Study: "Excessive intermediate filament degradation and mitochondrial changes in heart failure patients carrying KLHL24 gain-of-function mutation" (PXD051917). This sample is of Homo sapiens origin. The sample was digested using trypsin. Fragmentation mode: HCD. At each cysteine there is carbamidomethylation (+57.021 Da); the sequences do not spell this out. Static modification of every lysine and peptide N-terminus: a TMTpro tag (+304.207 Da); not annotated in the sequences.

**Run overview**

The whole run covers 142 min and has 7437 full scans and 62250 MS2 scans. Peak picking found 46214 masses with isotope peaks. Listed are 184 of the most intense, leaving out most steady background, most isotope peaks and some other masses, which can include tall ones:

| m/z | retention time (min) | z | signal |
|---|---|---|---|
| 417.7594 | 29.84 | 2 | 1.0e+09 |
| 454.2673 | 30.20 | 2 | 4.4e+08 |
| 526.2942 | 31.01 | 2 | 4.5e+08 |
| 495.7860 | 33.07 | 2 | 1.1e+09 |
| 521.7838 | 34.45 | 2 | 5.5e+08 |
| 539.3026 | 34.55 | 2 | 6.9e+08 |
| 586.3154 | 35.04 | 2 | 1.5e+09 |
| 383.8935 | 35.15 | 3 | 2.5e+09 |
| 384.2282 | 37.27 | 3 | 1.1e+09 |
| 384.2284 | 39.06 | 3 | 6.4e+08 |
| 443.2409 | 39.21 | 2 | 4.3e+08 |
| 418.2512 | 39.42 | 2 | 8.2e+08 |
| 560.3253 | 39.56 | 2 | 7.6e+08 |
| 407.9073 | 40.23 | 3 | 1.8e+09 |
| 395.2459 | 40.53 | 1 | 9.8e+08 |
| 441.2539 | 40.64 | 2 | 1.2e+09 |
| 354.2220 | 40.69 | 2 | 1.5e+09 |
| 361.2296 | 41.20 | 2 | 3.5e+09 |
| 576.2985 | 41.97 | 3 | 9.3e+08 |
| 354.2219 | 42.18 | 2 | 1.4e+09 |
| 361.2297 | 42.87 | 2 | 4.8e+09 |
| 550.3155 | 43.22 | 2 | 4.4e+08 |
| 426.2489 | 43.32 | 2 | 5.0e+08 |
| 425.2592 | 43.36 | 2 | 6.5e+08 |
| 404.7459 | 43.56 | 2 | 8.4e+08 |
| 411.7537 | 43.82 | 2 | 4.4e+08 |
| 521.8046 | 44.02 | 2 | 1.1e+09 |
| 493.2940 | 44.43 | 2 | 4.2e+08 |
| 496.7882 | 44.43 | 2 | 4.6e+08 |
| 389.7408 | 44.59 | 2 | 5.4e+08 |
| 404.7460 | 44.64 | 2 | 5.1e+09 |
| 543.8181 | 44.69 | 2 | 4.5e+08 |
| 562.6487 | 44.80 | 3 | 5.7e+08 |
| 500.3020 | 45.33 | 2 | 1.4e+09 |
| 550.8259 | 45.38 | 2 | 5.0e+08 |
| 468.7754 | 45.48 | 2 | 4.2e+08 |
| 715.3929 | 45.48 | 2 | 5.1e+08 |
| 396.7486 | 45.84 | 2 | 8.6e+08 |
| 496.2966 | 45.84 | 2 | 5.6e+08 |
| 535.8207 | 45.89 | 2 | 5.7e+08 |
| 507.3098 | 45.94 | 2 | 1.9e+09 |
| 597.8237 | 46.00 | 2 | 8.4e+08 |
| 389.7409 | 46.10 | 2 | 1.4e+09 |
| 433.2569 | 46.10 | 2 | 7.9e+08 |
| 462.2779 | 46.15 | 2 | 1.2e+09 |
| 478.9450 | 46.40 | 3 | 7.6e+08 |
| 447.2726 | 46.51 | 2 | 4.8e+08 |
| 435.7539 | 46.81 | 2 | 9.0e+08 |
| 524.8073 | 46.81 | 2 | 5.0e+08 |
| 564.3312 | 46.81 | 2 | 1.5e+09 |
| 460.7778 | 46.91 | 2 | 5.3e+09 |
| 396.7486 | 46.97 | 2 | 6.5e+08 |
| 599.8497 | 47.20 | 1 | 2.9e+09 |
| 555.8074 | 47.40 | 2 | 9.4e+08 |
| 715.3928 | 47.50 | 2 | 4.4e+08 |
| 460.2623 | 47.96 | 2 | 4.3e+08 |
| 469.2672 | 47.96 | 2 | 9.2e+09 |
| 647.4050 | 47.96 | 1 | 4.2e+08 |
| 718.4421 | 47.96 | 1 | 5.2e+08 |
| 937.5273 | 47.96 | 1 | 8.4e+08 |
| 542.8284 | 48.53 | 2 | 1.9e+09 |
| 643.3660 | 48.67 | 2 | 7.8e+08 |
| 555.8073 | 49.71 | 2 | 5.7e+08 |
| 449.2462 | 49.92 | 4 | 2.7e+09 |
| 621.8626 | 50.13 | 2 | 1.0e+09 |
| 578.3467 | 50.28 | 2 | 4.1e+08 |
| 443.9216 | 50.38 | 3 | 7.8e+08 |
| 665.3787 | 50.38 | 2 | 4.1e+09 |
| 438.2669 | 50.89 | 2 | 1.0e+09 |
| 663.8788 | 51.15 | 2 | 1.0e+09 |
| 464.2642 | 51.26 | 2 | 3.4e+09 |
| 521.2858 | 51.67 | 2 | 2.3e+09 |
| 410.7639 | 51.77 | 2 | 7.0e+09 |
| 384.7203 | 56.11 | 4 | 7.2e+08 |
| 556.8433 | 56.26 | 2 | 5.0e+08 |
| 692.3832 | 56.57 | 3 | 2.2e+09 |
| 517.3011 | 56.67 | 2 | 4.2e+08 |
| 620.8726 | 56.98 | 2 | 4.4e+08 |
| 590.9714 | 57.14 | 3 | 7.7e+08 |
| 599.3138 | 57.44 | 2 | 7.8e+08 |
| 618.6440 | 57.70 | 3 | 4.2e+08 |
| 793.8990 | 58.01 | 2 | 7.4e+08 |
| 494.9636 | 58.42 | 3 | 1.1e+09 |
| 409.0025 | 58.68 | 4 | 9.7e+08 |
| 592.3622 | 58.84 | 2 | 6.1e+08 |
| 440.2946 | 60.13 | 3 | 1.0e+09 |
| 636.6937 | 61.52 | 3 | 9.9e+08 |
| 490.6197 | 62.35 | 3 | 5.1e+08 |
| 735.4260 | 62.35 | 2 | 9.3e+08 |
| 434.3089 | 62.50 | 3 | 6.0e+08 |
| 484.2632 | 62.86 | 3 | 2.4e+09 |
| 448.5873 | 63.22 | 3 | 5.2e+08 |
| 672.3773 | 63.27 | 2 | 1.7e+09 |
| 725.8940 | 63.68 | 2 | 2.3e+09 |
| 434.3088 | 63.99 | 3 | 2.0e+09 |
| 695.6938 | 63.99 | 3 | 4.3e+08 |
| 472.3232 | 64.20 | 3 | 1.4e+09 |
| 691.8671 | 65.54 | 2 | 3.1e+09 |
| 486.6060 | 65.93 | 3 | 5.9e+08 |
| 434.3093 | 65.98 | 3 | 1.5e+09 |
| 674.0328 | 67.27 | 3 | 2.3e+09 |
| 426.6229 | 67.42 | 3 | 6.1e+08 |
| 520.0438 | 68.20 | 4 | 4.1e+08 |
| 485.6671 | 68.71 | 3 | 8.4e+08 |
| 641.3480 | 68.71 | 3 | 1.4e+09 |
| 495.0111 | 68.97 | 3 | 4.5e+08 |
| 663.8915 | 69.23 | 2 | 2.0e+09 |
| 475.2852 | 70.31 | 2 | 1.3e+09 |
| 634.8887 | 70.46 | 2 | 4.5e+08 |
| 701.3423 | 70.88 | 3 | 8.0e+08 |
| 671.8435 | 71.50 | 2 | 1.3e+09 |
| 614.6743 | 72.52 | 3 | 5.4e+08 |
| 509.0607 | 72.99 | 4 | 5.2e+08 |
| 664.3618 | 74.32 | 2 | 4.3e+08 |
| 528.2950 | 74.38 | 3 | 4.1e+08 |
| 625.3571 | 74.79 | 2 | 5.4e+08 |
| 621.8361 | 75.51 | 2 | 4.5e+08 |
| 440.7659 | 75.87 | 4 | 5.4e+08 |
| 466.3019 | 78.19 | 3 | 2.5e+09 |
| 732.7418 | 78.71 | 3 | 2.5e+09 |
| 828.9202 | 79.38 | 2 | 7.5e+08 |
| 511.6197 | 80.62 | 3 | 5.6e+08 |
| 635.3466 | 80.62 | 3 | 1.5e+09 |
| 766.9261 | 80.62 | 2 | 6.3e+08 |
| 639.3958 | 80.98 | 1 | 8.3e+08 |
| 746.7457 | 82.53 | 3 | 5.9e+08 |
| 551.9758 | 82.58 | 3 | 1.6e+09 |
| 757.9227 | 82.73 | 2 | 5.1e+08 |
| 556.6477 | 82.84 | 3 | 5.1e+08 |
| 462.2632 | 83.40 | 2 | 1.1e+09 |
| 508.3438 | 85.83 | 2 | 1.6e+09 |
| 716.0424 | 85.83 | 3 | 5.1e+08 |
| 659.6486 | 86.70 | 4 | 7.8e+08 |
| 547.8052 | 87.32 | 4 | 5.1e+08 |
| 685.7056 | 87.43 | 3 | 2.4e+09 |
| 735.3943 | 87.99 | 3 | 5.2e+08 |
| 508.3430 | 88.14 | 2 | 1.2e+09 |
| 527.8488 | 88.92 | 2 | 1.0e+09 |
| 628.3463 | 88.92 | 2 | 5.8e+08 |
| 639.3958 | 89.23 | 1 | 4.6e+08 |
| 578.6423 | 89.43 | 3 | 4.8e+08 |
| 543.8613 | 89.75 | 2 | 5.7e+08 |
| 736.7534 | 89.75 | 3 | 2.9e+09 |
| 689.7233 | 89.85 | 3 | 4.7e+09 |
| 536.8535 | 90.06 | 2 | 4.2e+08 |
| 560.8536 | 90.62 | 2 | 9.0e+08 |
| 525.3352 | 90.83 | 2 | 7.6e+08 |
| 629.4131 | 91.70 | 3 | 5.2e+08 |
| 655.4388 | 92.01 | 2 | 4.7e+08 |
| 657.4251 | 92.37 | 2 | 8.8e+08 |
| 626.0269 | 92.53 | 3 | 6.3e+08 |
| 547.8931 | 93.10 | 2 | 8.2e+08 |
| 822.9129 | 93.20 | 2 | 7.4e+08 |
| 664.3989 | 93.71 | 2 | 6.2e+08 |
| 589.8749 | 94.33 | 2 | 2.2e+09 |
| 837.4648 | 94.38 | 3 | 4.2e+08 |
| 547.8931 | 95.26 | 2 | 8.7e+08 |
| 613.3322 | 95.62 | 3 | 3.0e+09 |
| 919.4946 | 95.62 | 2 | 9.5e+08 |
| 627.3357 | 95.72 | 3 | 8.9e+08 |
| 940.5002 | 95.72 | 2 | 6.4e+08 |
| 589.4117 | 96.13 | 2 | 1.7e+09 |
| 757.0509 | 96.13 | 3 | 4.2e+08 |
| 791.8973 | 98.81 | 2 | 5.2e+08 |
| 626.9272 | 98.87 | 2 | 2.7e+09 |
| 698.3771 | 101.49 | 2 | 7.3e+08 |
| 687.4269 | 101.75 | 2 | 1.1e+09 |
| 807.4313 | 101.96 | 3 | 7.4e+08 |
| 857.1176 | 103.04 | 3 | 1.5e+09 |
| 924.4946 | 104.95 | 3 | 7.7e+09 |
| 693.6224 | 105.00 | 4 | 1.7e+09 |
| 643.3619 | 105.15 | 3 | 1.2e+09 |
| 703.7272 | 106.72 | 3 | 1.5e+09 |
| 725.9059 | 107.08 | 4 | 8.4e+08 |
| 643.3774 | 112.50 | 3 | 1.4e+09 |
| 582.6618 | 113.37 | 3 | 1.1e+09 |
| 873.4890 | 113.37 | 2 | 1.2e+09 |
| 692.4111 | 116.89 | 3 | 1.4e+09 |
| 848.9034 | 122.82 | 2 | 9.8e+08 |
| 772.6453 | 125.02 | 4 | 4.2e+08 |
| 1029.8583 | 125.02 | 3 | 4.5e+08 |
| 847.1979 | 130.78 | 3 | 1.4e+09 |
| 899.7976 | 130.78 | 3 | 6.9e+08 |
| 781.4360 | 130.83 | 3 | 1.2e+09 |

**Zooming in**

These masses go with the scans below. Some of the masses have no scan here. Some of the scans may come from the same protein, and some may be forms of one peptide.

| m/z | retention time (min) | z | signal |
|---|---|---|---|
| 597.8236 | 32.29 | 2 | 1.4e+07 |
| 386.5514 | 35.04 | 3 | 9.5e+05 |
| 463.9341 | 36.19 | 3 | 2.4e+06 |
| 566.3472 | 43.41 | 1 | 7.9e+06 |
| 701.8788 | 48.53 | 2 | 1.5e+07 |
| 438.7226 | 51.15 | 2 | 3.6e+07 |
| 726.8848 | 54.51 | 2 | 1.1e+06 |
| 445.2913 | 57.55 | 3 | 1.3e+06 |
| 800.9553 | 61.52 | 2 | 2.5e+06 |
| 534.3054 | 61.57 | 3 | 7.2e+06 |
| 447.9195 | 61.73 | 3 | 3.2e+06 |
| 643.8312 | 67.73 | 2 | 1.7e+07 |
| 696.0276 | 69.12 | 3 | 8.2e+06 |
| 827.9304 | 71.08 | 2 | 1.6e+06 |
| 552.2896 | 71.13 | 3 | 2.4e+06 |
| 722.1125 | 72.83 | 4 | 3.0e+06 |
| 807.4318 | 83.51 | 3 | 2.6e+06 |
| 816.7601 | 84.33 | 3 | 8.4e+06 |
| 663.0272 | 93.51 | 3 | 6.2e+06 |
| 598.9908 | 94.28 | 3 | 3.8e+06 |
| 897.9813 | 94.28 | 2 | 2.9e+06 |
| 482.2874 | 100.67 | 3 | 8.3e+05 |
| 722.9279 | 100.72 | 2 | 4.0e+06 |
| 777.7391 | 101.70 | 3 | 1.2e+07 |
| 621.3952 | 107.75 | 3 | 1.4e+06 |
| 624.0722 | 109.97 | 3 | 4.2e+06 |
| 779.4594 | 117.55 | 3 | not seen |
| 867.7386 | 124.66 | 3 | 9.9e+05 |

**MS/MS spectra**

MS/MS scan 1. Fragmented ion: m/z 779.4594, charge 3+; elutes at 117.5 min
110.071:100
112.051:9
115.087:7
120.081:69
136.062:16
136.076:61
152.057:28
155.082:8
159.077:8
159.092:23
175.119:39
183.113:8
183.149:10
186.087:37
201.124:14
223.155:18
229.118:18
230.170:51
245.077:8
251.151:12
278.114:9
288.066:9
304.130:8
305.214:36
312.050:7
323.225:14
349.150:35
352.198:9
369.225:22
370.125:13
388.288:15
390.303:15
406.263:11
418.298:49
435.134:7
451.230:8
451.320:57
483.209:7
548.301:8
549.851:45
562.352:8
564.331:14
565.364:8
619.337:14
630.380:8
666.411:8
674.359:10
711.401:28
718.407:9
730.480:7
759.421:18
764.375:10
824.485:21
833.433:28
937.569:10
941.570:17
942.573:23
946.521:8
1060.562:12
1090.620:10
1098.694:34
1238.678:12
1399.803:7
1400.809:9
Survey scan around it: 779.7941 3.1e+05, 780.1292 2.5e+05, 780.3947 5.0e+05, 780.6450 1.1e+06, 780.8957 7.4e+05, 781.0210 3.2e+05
Assignments: y1 +R 175.119, y3 +PP 369.225, y7 1098.694, y7^2 549.851, y9 +WD 1399.803, b1 +T 406.263, b3 +SA 564.331, b4 +F 711.401, b5 +L 824.485, b6 +L 937.569, b8 +WD 1238.678, y3-NH3 352.198, PTKV internal 730.480, Imm-F 120.081, Imm-W 159.092, whole tag 305.214, y9 13C 1400.809
Match: TSAFLLWDPTKVPPR
Conf.: 0.99

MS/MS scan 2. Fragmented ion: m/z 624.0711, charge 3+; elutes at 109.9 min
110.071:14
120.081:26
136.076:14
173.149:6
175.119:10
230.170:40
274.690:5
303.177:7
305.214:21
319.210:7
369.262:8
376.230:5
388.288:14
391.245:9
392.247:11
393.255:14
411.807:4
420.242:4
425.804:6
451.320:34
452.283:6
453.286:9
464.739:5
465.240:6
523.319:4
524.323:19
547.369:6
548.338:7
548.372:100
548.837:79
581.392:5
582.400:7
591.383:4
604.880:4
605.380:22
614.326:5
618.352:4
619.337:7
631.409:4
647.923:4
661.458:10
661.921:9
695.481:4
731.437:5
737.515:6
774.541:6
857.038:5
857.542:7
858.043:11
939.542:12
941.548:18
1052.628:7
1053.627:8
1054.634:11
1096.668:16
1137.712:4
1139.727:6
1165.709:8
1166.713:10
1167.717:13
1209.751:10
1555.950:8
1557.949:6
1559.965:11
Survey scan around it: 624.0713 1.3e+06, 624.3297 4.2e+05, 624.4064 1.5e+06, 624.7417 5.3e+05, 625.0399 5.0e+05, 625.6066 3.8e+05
Assignments: y1 +K 451.320, y2 +P 548.372, y2^2 274.690, y3 +L 661.458, y4 +L 774.541, b1 +K 737.515, b1^2 369.262, b2^2 +L 425.804, b4 +MD 1096.668, b4^2 548.837, b5 +L 1209.751, b5^2 605.380, b6^2 +L 661.921, whole tag 305.214
Match: KLMDLLPK
Conf.: 0.99

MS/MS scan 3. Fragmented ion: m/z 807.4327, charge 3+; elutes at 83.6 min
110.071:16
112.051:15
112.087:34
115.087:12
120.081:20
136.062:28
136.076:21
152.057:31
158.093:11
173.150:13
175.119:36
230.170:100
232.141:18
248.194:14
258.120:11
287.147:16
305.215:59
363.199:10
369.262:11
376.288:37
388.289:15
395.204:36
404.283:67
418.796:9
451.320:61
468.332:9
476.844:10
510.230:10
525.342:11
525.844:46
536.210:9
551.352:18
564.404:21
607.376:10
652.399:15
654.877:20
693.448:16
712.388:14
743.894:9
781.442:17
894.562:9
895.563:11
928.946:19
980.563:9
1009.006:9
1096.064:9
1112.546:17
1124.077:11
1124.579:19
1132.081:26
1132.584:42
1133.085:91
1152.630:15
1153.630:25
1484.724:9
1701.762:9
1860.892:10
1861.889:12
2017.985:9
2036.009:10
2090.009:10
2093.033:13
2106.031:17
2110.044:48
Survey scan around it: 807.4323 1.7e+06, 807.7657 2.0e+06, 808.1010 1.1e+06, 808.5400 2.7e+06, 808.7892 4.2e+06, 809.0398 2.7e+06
Assignments: y1 +K 451.320, y2 +I 564.404, y3 +E 693.448, y6 +SAE 980.563, y9^2 +RTA 654.877, y10^2 +D 712.388, y15^2 1009.006, b1 +V 404.283, b2 +F 551.352, b3 +T 652.399, b4 +E 781.442, b7 +SED 1112.546, b14^2 928.946, a1 376.288, Imm-R-NH3 112.087, Imm-F 120.081, whole tag 305.215
Match: VFTESEDRTASAEEIK
Conf.: 0.99

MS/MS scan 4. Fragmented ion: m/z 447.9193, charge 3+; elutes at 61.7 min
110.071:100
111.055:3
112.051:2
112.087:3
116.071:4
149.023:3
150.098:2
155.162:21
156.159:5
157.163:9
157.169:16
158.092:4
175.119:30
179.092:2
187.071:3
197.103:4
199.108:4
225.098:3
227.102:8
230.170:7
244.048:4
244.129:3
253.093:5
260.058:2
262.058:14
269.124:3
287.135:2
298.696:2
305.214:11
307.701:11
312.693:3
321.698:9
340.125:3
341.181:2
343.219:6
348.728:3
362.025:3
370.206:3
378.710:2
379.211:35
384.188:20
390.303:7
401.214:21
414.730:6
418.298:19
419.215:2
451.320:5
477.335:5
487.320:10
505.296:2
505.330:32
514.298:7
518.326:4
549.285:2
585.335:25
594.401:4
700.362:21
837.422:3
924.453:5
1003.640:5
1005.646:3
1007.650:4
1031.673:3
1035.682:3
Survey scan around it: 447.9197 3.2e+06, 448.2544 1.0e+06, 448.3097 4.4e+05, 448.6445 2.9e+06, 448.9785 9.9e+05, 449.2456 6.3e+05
Assignments: y1 +R 175.119, y3 +PE 401.214, y4 +L 514.298, y5 +A 585.335, y6 +D 700.362, y7 +H 837.422, y7^2 419.215, y8 +S 924.453, b1 +L 418.298, b2 +S 505.330, b3^2 +H 321.698, b4^2 +D 379.211, b5^2 +A 414.730, y1-NH3 158.092, y2-NH3 287.135, y3-NH3 384.188, b2-H2O 487.320, b3-H2O^2 312.693, b4-H2O^2 370.206, a1 390.303, a2 477.335, DA internal 187.071, SH-CO internal 197.103, PE-CO internal 199.108, SH internal 225.098, PE internal 227.102, HD internal 253.093, SHD internal 340.125, Imm-H 110.071, Imm-R-NH3 112.087, whole tag 305.214
Match: LSHDALPER
Conf.: 0.99

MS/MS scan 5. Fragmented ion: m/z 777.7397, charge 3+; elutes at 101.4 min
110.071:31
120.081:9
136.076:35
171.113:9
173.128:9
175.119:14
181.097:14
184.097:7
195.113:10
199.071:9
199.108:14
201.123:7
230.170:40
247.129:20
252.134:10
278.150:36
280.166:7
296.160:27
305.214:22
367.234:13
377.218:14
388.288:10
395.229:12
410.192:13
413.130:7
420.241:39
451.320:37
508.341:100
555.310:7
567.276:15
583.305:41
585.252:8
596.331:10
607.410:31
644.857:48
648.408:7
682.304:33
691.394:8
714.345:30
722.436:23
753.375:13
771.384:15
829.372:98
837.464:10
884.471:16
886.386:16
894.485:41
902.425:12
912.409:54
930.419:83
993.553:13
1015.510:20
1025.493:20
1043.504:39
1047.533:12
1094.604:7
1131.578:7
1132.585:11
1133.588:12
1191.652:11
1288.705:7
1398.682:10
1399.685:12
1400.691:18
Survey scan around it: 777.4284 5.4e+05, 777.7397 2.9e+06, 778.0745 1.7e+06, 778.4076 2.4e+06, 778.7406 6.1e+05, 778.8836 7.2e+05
Assignments: y1 +K 451.320, y2 +G 508.341, y3 +V 607.410, y4 +D 722.436, y5 +D 837.464, y6 +G 894.485, y7 +V 993.553, y8 +T 1094.604, y9 +P 1191.652, y9^2 596.331, y10 +P 1288.705, y10^2 644.857, b1 +D 420.241, b2 +Y 583.305, b3 +M 714.345, b4 +D 829.372, b5 +T 930.419, b6 +L 1043.504, b5-H2O 912.409, b6-H2O 1025.493, a2 555.310, a5 902.425, a6 1015.510, PT-CO internal 171.113, TV-CO internal 173.128, PT-H2O internal 181.097, PP internal 195.113, PT internal 199.108, TV internal 201.123, PPT-H2O internal 278.150, PPT internal 296.160, PPTV internal 395.229, PPTVGD internal 567.276, PTVGDD internal 585.252, Imm-Y 136.076, whole tag 305.214
Match: DYMDTLPPTVGDDVGK
Conf.: 0.99

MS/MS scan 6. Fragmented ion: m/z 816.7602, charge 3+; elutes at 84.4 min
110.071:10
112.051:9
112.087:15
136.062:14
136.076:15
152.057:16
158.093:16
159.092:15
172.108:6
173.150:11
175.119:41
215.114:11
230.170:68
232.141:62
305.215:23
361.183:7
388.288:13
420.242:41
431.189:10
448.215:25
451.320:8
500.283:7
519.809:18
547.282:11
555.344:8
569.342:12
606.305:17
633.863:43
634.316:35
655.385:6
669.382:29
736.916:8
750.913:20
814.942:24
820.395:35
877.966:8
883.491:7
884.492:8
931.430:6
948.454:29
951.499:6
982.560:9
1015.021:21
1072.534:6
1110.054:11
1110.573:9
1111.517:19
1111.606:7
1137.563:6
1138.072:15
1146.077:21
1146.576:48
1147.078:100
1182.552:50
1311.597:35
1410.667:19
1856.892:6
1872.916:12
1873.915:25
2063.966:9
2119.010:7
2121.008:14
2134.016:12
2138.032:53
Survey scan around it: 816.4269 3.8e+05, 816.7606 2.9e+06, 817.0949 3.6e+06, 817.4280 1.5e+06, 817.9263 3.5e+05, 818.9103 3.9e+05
Assignments: y1 +R 175.119, y2 +G 232.141, y3 +E 361.183, y4 +S 448.215, y5 +V 547.282, y6 +S 634.316, y7 +W 820.395, y8 +Q 948.454, y9 +Y 1111.517, y10 +A 1182.552, y11 +E 1311.597, y12 +V 1410.667, y15^2 +GEK 1015.021, b1 +D 420.242, b3 +GE 606.305, b4^2 +K 519.809, b5^2 +V 569.342, b6^2 +E 633.863, b7^2 +A 669.382, b8^2 +Y 750.913, b9^2 +Q 814.942, b11^2 +WS 951.499, y1-NH3 158.093, y2-NH3 215.114, y4-NH3 431.189, y8-NH3 931.430, Imm-R-NH3 112.087, Imm-Y 136.076, Imm-W 159.092, whole tag 305.215
Match: DGEKVEAYQWSVSEGR
Conf.: 0.99

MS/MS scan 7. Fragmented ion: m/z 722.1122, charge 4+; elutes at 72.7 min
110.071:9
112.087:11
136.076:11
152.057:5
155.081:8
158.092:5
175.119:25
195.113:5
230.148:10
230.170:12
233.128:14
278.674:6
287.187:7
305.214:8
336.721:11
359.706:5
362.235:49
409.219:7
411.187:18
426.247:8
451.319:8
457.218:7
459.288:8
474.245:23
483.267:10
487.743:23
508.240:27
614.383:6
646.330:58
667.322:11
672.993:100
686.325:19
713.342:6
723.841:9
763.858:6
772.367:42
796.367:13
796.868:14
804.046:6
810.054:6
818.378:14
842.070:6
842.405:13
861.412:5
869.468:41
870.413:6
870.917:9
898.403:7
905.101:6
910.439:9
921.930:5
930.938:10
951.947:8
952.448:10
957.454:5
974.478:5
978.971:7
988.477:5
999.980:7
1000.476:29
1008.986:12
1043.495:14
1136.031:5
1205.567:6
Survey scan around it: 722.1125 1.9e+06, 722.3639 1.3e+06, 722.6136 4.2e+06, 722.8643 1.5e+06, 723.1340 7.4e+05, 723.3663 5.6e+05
Assignments: y1 +R 175.119, y4 +PPG 426.247, y5 +G 483.267, y6 +Y 646.330, y8 +GD 818.378, y9 +R 974.478, y9^2 487.743, y13^2 723.841, y14^2 +P 772.367, y18^2 1008.986, y18^3 672.993, y23^3 842.070, b1 +G 362.235, b2 +P 459.288, b6 869.468, y1-NH3 158.092, y4-NH3 409.219, y9-NH3 957.454, y14-NH3^2 763.858, y16-NH3^2 870.413, y17-NH3^2 951.947, y18-H2O^2 999.980, y18-NH3^2 1000.476, y22-NH3^2 1205.567, GP internal 155.081, PP internal 195.113, PPTD internal 411.187, PYGR internal 474.245, PPPTD internal 508.240, PPYDRG internal 686.325, Imm-R-NH3 112.087, Imm-Y 136.076, whole tag 305.214, y23^3 13C 842.405, y16-NH3^2 13C 870.917, y17-NH3^2 13C 952.448
Match: GPPPTDPYGRPPPYDRGDYGPPGR
Conf.: 0.90

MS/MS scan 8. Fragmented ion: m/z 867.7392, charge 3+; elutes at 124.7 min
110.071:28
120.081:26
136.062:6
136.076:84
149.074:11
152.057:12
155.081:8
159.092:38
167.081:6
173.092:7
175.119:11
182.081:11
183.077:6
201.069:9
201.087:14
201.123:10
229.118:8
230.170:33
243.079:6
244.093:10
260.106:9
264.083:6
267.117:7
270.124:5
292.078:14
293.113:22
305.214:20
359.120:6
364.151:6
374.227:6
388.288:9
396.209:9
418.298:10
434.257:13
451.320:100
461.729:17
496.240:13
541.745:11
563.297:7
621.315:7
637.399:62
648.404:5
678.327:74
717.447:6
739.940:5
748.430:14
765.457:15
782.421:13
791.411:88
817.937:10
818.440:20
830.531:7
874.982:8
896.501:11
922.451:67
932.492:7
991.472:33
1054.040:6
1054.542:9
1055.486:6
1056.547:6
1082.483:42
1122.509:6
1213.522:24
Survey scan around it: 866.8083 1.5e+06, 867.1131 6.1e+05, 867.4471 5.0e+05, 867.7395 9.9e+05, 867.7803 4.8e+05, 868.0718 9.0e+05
Assignments: y1 +K 451.320, y2 +W 637.399, y3 +Q 765.457, y4 +M 896.501, b1 +E 434.257, b2 +E 563.297, b3 +D 678.327, b4 +I 791.411, b5 +M 922.451, b6 +C 1082.483, b7 +M 1213.522, y3-NH3 748.430, EA-CO internal 173.092, EA-H2O internal 183.077, EA internal 201.087, DI-CO internal 201.123, DI internal 229.118, MQ internal 260.106, MC-CO internal 264.083, MC internal 292.078, YE internal 293.113, YEA internal 364.151, Imm-Y 136.076, Imm-W 159.092, whole tag 305.214
Match: EEDIMCMYEAEMQWK
Conf.: 0.99

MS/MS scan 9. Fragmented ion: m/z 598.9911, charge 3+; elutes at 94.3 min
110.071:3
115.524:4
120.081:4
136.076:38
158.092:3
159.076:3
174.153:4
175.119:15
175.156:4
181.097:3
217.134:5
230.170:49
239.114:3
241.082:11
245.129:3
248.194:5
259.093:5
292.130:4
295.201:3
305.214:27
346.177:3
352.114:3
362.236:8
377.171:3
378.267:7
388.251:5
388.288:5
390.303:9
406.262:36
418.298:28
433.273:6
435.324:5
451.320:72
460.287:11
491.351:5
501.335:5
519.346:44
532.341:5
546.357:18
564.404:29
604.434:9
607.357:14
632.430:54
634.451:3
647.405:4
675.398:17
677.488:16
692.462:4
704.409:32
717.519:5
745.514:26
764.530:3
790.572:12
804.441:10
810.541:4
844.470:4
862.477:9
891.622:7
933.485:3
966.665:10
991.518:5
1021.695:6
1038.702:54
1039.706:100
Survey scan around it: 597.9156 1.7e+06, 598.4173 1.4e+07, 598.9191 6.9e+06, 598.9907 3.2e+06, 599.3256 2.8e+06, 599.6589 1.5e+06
Assignments: y1 +R 175.119, y4 +TAI 460.287, y5 +F 607.357, y6 +P 704.409, y8 +GT 862.477, y9 +E 991.518, b1 +L 418.298, b2 +Q 546.357, b3 +E 675.398, b4 +E 804.441, b5 +E 933.485, y1-NH3 158.092, y8-H2O 844.470, a1 390.303, a3 647.405, TPF internal 346.177, Imm-F 120.081, whole tag 305.214
Match: LQEEEGTPFTAIR
Conf.: 0.99

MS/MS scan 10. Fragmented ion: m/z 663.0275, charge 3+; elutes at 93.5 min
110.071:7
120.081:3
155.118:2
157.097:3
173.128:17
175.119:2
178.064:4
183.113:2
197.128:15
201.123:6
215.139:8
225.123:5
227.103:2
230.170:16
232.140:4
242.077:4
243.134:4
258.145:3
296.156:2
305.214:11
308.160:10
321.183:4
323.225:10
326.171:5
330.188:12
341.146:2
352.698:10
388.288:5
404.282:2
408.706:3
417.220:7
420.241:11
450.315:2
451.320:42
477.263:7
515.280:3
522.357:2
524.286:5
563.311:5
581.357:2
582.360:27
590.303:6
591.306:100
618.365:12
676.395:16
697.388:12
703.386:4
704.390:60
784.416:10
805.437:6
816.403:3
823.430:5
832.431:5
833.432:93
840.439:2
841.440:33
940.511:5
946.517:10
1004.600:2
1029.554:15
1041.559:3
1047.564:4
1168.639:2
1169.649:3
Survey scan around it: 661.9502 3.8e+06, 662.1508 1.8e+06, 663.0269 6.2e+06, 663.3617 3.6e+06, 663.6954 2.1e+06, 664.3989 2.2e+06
Assignments: y1 +K 451.320, y2 +M 582.360, y3 +D 697.388, y4 +S 784.416, y5 +G 841.440, y6 +V 940.511, y7 +T 1041.559, b1 +D 420.241, b2 +G 477.263, b3 +N 591.306, b4 +I 704.390, b5 +E 833.432, b6 +I 946.517, b7 +T 1047.564, y5-H2O 823.430, b5-NH3 816.403, b7-H2O 1029.554, a3 563.311, a4 676.395, a5 805.437, VG internal 157.097, TV-CO internal 173.128, TV-H2O internal 183.113, IT-H2O internal 197.128, TV internal 201.123, IT internal 215.139, IE-H2O internal 225.123, IE internal 243.134, TVG internal 258.145, whole tag 305.214
Match: DGNIEITVGSDMK
Conf.: 0.99

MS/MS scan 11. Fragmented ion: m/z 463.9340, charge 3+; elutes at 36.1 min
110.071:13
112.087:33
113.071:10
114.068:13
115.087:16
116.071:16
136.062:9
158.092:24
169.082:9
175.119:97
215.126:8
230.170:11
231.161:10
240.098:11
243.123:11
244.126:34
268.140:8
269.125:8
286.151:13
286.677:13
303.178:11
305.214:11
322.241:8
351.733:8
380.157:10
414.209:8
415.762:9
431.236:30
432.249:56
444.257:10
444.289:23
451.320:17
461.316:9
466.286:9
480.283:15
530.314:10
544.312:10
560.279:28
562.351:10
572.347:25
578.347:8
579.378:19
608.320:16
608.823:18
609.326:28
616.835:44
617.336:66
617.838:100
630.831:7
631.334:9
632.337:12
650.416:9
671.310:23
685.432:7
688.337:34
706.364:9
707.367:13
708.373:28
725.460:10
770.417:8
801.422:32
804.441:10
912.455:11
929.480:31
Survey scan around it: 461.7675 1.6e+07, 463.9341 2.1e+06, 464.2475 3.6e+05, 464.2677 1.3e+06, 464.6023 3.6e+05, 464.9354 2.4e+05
Assignments: y1 +R 175.119, y2 +Q 303.178, y3 +Q 431.236, y4 +E 560.279, y5 +Q 688.337, y6 +L 801.422, y7 +Q 929.480, b1 +R 461.316, b1^2 231.161, b3^2 +QL 351.733, b4^2 +Q 415.762, b5^2 +E 480.283, b6^2 +Q 544.312, y1-NH3 158.092, y2-NH3 286.151, y3-NH3 414.209, y5-NH3 671.310, y7-NH3 912.455, b2-NH3 572.347, b2-NH3^2 286.677, b3-NH3 685.432, Imm-R-NH3 112.087, whole tag 305.214
Match: RQLQEQQR
Conf.: 0.99

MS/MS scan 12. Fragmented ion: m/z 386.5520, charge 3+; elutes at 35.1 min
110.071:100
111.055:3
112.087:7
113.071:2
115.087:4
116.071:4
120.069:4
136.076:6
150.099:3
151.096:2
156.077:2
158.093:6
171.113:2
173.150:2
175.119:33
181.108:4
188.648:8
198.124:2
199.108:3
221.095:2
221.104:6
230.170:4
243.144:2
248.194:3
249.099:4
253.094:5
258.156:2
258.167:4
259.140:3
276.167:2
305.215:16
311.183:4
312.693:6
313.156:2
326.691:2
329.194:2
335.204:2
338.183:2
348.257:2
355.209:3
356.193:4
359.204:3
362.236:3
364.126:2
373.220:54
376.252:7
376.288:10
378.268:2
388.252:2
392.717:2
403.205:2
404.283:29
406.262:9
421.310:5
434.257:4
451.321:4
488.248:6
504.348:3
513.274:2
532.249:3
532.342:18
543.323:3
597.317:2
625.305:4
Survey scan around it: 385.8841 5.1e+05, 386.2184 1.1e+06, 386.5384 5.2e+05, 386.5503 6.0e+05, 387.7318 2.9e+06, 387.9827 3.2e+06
Assignments: y1 +R 175.119, y2 +T 276.167, y3 +P 373.220, y4 +D 488.248, y5 +H 625.305, y5^2 313.156, b1 +V 404.283, b2 +Q 532.342, b3^2 +H 335.204, b4^2 +D 392.717, y1-NH3 158.093, y2-H2O 258.156, y2-NH3 259.140, y3-H2O 355.209, y3-NH3 356.193, b3-NH3^2 326.691, a1 376.288, a2 504.348, PT-CO internal 171.113, PT internal 199.108, HD internal 253.094, Imm-H 110.071, Imm-R-NH3 112.087, whole tag 305.215
Match: VQHDPTR via the M+1 peak
Conf.: 0.99

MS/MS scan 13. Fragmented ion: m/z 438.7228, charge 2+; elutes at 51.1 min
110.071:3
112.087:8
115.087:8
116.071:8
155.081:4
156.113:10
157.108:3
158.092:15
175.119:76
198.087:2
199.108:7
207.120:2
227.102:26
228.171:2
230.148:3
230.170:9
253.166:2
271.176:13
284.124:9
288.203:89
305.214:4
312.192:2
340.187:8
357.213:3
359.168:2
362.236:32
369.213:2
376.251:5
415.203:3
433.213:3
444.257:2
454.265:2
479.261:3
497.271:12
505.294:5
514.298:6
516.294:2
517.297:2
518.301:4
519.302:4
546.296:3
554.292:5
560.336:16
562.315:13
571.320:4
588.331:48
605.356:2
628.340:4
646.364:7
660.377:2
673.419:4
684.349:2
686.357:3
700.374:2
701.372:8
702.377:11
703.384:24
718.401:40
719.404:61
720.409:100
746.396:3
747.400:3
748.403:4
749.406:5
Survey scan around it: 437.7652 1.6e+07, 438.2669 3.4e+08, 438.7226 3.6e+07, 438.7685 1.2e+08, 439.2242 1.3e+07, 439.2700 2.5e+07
Assignments: no assignments
Match: no peptide assigned

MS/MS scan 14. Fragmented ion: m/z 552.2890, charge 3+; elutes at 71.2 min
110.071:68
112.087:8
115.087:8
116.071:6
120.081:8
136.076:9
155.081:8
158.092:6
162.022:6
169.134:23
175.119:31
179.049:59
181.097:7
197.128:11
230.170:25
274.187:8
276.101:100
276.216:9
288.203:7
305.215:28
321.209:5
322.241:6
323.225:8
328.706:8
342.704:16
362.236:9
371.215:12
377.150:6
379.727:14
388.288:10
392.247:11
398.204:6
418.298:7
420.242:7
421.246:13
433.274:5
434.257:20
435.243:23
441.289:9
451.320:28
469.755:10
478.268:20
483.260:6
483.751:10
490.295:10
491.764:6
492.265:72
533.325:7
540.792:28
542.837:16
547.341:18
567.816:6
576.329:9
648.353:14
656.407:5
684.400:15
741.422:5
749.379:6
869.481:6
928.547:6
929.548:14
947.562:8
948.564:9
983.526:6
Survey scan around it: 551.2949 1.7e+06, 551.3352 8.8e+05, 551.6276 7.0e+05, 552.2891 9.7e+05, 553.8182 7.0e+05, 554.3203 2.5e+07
Assignments: y1 +C 179.049, y2 +P 276.101, y3 +T 377.150, b1 +E 434.257, b2 +L 547.341, b3 +H 684.400, b3^2 342.704, b4 +G 741.422, b4^2 371.215, b5 +Q 869.481, b5^2 435.243, b6 +N 983.526, b6^2 492.265, b7^2 +P 540.792, b6-H2O^2 483.260, b6-NH3^2 483.751, a3 656.407, PV-CO internal 169.134, PV internal 197.128, Imm-H 110.071, whole tag 305.215
Match: ELHGQNPVVTPC
Conf.: 0.99

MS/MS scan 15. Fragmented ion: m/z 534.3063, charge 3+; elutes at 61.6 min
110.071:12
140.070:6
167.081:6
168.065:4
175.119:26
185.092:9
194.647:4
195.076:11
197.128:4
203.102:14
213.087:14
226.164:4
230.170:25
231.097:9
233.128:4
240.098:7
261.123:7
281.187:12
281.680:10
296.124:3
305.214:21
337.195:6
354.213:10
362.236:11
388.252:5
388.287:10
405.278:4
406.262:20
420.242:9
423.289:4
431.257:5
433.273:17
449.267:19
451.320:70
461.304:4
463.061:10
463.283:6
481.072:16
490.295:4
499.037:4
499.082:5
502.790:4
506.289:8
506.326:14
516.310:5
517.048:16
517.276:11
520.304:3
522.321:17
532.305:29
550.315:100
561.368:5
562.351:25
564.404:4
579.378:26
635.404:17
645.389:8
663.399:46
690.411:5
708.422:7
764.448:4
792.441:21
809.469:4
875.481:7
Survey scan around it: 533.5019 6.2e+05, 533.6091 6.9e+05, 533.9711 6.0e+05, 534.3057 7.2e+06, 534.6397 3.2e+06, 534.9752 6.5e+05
Assignments: y1 +K 451.320, y1^2 226.164, y2 +Q 579.378, y3 +E 708.422, y4 +T 809.469, b1 +G 362.236, b2 +S 449.267, b3 +T 550.315, b4 +I 663.399, b5 +E 792.441, y2-H2O 561.368, y2-NH3 562.351, y2-NH3^2 281.680, y3-H2O 690.411, b2-H2O 431.257, b3-H2O 532.305, b4-H2O 645.389, b6-H2O 875.481, a3 522.321, a4 635.404, a5 764.448, ET-CO internal 203.102, ET-H2O internal 213.087, ET internal 231.097, whole tag 305.214
Match: GSTIETEQK
Conf.: 0.99

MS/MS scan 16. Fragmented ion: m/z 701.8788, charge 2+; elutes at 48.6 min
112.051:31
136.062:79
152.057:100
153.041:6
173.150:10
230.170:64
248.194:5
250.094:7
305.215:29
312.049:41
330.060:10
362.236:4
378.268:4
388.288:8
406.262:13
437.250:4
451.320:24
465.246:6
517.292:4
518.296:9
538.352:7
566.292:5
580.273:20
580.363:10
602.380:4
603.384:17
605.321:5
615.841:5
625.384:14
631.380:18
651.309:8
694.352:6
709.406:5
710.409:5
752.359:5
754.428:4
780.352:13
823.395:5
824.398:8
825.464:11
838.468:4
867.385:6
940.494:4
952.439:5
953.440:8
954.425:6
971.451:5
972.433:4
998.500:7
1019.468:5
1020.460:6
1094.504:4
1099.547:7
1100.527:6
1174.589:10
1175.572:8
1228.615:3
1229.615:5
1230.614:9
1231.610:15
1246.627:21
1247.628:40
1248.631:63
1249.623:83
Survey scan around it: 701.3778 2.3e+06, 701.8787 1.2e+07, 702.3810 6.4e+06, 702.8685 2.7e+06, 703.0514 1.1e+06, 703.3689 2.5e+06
Assignments: y1 +K 451.320, y2 +E 580.363, b1 +C 465.246, b2 +D 580.273, b5 +GSV 823.395, b6 +E 952.439, a1 437.250, whole tag 305.215
Match: CDGSVEK
Conf.: 0.30
Runners-up: anything else [0.70]

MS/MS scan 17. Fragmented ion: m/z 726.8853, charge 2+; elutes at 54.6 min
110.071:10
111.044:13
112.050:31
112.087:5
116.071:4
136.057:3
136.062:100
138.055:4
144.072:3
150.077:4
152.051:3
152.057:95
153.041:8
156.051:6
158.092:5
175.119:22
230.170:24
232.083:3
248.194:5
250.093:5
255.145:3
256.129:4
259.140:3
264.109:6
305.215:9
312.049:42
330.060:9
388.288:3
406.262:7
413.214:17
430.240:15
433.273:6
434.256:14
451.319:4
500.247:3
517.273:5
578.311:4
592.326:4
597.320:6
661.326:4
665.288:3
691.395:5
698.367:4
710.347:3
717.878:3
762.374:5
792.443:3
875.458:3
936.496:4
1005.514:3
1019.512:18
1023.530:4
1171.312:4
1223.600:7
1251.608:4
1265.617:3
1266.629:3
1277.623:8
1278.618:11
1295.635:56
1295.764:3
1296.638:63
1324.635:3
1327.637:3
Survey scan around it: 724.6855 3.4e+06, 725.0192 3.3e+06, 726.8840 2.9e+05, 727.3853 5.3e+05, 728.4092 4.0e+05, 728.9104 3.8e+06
Assignments: y1 +R 175.119, y4 +PGT 430.240, y5 +S 517.273, y7 +GS 661.326, y8 +T 762.374, y9 +L 875.458, y11 +GS 1019.512, b1 +E 434.256, b3 +GS 578.311, b4 +L 691.395, b5 +T 792.443, b7 +GS 936.496, b8 +S 1023.530, y1-NH3 158.092, y2-NH3 259.140, y4-NH3 413.214, y5-NH3 500.247, b8-H2O 1005.514, a1 406.262, p-H2O^2 717.878, Imm-R-NH3 112.087, whole tag 305.215
Match: EGSLTGSSPGTR
Conf.: 0.99

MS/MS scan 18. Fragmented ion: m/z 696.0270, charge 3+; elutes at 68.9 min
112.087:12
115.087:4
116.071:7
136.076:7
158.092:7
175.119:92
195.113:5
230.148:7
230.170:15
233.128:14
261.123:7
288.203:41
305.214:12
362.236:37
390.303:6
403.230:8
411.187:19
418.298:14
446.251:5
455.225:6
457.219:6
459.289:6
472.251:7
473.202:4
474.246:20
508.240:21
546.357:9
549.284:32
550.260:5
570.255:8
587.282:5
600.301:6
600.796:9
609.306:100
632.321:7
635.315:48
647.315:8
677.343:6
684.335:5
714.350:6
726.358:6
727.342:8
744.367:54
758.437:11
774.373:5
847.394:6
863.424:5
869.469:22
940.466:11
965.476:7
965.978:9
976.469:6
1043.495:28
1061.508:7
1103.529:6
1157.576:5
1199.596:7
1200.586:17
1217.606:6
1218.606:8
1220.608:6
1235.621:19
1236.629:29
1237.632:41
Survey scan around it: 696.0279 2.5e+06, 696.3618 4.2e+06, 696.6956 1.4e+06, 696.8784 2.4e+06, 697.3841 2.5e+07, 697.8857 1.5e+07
Relative to scan 7, the neutral mass is about 799.36 Da lighter. Recurring here: scan 7's b1, b2, b6 and y1. Shifted by that mass, divided by the ion's charge: scan 7's y18^2 to 609.306 (y10^2 here).
Assignments: y1 +R 175.119, y4 +PYD 550.260, y5 +P 647.315, y6 +P 744.367, y10 1217.606, y10^2 609.306, b1 +G 362.236, b2 +P 459.289, b6 869.469, y1-NH3 158.092, y6-H2O 726.358, y6-NH3 727.342, y8-NH3 940.466, y9-NH3 1103.529, y10-H2O 1199.596, y10-NH3 1200.586, y10-H2O^2 600.301, y10-NH3^2 600.796, PP internal 195.113, PY-CO internal 233.128, PY internal 261.123, PPTD internal 411.187, PPPY internal 455.225, PPYD internal 473.202, PYGR internal 474.246, PPPTD internal 508.240, PPPYD internal 570.255, Imm-R-NH3 112.087, Imm-Y 136.076, whole tag 305.214, y10 13C 1218.606
Match: GPPPTDPYGRPPPYDR
Conf.: 0.90

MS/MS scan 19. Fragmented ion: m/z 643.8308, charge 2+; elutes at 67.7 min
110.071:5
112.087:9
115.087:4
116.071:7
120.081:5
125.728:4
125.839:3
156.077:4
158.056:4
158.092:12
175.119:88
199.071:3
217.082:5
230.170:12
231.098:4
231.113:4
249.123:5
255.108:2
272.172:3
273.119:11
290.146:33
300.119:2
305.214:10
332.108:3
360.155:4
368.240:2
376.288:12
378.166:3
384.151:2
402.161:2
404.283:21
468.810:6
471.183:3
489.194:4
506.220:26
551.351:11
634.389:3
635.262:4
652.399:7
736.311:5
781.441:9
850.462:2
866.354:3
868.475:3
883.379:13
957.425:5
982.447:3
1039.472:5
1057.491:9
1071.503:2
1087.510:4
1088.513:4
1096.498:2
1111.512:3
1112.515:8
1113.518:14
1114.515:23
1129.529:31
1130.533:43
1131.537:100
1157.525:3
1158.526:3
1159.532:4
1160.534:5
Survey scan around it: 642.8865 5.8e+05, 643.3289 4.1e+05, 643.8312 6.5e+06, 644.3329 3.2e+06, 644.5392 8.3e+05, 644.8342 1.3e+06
Relative to scan 3, this peptide measures about 1133.63 Da lighter. The peaks in common include scan 3's b1, b2, b3 and b4.
Assignments: y1 +R 175.119, y2 +D 290.146, y4 +SE 506.220, y5 +E 635.262, y6 +T 736.311, y7 +F 883.379, b1 +V 404.283, b2 +F 551.351, b3 +T 652.399, b4 +E 781.441, b5 +S 868.475, y1-NH3 158.092, y2-NH3 273.119, y3-NH3 402.161, y4-NH3 489.194, y7-NH3 866.354, b3-H2O 634.389, b5-H2O 850.462, a1 376.288, ES-H2O internal 199.071, ES internal 217.082, TE internal 231.098, FT-H2O internal 231.113, FT internal 249.123, SED internal 332.108, FTE-H2O internal 360.155, FTE internal 378.166, Imm-R-NH3 112.087, Imm-F 120.081, whole tag 305.214
Match: VFTESEDR
Conf.: 0.99

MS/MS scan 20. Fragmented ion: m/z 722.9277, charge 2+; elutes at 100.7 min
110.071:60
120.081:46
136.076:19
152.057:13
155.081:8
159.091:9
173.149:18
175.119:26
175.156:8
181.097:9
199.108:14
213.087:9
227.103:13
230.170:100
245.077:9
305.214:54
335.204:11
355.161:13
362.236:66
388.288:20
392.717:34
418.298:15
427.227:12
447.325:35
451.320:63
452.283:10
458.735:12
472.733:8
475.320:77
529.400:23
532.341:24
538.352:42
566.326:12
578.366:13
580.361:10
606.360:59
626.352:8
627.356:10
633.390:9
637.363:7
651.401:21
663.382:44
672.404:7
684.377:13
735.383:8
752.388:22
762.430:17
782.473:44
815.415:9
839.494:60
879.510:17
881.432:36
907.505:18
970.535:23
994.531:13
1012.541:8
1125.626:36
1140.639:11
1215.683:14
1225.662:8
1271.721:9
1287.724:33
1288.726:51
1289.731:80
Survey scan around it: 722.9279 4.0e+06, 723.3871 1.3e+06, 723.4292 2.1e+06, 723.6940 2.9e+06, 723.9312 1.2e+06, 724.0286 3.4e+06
Assignments: y1 +K 451.320, y2 +S 538.352, y4 +PF 782.473, y5 +G 839.494, y6 +M 970.535, b1 +G 362.236, b2 +L 475.320, b3 +M 606.360, b4 +G 663.382, b6 +PF 907.505, b7 +S 994.531, a2 447.325, a3 578.366, a6 879.510, Imm-F 120.081, whole tag 305.214
Match: GLMGPFSK
Conf.: 0.99
Further peaks fit a co-eluting peptide: FNADEFEDM[+15.9949]VAEK/3 at m/z 723.69, with b2 566.326, y2 580.361, b3 637.363, y3 651.401, b4 752.388, b5 881.432

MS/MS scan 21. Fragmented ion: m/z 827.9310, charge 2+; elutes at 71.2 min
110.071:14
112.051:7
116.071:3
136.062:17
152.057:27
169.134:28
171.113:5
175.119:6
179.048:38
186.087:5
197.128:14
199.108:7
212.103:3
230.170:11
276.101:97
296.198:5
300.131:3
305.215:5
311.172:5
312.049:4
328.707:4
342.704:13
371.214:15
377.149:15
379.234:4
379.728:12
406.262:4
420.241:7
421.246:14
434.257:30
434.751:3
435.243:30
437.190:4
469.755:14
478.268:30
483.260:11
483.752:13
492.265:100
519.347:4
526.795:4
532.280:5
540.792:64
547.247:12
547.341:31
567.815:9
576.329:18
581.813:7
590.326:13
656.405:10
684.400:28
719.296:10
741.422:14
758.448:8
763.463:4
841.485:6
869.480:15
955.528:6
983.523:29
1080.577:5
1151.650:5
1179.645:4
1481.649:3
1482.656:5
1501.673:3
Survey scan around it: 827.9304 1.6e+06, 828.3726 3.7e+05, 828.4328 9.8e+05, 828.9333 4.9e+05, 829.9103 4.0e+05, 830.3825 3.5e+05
Same neutral mass as scan 14, at another charge and at about the same time. Recurring here: that scan's b4, b5, b6, b6^2, b7^2, y1, y2 and y3.
Assignments: y1 +C 179.048, y2 +P 276.101, y3 +T 377.149, b1 +E 434.257, b2 +L 547.341, b3 +H 684.400, b4 +G 741.422, b5 +Q 869.480, b6 +N 983.523, b6^2 492.265, b7 +P 1080.577, b7^2 540.792, b8 +V 1179.645, b8^2 590.326, b6-H2O^2 483.260, b6-NH3^2 483.752, b7-NH3^2 532.280, b8-NH3^2 581.813, a1 406.262, a2 519.347, a3 656.405, a5 841.485, a6 955.528, a8 1151.650, PV-CO internal 169.134, TP-CO internal 171.113, GQ internal 186.087, PV internal 197.128, TP internal 199.108, NP internal 212.103, PVV internal 296.198, GQN internal 300.131, NPV internal 311.172, HGQN internal 437.190, Imm-H 110.071, whole tag 305.215
Match: ELHGQNPVVTPC
Conf.: 0.99

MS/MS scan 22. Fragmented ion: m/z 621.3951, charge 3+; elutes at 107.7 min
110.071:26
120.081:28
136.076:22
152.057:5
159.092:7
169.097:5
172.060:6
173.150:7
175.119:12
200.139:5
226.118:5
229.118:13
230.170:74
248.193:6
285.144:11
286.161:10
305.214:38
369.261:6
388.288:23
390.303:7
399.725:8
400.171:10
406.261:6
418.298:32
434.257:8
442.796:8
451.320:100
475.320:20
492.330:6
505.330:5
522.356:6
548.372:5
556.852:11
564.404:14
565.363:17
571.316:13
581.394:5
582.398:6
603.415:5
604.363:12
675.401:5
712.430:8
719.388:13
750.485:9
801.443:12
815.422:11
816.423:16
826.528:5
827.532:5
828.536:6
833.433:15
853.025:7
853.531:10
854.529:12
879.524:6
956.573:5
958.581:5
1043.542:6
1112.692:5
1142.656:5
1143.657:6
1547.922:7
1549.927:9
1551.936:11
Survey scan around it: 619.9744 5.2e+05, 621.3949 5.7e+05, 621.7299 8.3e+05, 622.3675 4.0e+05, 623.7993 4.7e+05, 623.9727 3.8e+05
Assignments: y1 +K 451.320, y2 +L 564.404, y3 +W 750.485, y4 +E 879.524, b1^2 +K 369.261, b2^2 +F 442.796, b3^2 +V 492.330, b4 +E 1112.692, b4^2 556.852, Imm-F 120.081, Imm-W 159.092, whole tag 305.214
Match: KFVEWLK
Conf.: 0.99

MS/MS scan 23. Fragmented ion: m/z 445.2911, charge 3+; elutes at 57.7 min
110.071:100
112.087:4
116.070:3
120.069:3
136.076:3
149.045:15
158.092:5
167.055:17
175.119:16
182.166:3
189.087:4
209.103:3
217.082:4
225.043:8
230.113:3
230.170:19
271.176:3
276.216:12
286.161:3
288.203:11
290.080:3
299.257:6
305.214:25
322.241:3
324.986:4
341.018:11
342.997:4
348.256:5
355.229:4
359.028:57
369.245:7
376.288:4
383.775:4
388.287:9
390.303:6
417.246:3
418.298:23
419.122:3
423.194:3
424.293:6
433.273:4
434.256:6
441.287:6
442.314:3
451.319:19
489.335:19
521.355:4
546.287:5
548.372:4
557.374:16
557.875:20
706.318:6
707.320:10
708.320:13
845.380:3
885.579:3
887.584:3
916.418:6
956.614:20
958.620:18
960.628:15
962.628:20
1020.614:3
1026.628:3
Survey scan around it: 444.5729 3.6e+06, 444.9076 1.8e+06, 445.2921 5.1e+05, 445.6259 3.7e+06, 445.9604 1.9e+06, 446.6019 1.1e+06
Assignments: no assignments
Match: not identified

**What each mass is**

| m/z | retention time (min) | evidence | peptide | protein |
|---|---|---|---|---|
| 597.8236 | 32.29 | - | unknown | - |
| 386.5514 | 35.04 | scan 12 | VQHDPTR via the M+1 peak | MAN2A2 |
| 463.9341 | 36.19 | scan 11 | RQLQEQQR | ENAH |
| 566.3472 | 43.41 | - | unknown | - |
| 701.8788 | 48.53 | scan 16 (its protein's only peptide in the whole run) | CDGSVEK (only a guess) | PPP1R26, if the peptide is right (rests on one peptide) |
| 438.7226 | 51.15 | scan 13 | unknown | - |
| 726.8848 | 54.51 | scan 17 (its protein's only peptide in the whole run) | EGSLTGSSPGTR | FHL2 (rests on one peptide) |
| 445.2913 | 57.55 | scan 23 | unknown | - |
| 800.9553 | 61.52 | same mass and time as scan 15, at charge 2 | GSTIETEQK | ENAH |
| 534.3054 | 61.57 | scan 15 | GSTIETEQK | ENAH |
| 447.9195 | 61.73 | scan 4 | LSHDALPER | MAN2A2 |
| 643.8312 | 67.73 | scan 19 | VFTESEDR | PLAA |
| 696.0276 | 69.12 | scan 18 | GPPPTDPYGRPPPYDR | CPSF6 |
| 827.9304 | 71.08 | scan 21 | ELHGQNPVVTPC | CPSF6 |
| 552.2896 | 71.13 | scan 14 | ELHGQNPVVTPC | CPSF6 |
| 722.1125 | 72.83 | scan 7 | GPPPTDPYGRPPPYDRGDYGPPGR | CPSF6 |
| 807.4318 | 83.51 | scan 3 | VFTESEDRTASAEEIK | PLAA |
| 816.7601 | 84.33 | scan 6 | DGEKVEAYQWSVSEGR | PLAA |
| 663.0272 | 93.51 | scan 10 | DGNIEITVGSDMK | AASS |
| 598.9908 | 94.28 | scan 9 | LQEEEGTPFTAIR | CDK14 |
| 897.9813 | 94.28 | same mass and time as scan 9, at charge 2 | LQEEEGTPFTAIR | CDK14 |
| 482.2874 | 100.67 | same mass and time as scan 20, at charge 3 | GLMGPFSK | AASS |
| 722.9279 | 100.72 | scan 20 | GLMGPFSK | AASS |
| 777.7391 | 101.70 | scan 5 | DYMDTLPPTVGDDVGK | CPSF6 |
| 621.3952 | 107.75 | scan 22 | KFVEWLK | BZW1 |
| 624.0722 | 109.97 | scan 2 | KLMDLLPK | CPSF6 |
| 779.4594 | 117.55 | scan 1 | TSAFLLWDPTKVPPR | BLVRB |
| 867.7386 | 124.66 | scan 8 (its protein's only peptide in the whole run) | EEDIMCMYEAEMQWK | NDUFB10 (rests on one peptide) |

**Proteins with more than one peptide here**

- Scans 2, 5, 7, 14, 18 and 21: 5 peptides of Cleavage and polyadenylation specificity factor subunit 6 (CPSF6, Q16630). These scans cover residues 51-66, 139-146, 148-159 and 377-400 of its 551 residues.
- Scans 3, 6 and 19: 3 peptides of Phospholipase A-2-activating protein (PLAA, Q9Y263). These scans cover residues 296-311 and 358-373 of its 795 residues.
- Scans 4 and 12: 2 peptides of Alpha-mannosidase 2x (MAN2A2, P49641). These scans cover residues 29-35 and 630-638 of its 1150 residues.
- Scans 10 and 20: 2 peptides of Alpha-aminoadipic semialdehyde synthase, mitochondrial (AASS, Q9UDR5). These scans cover residues 502-514 and 894-901 of its 926 residues.
- Scans 11 and 15: 2 peptides of Protein enabled homolog (ENAH, Q8N8S7). These scans cover residues 145-152 and 462-470 of its 591 residues.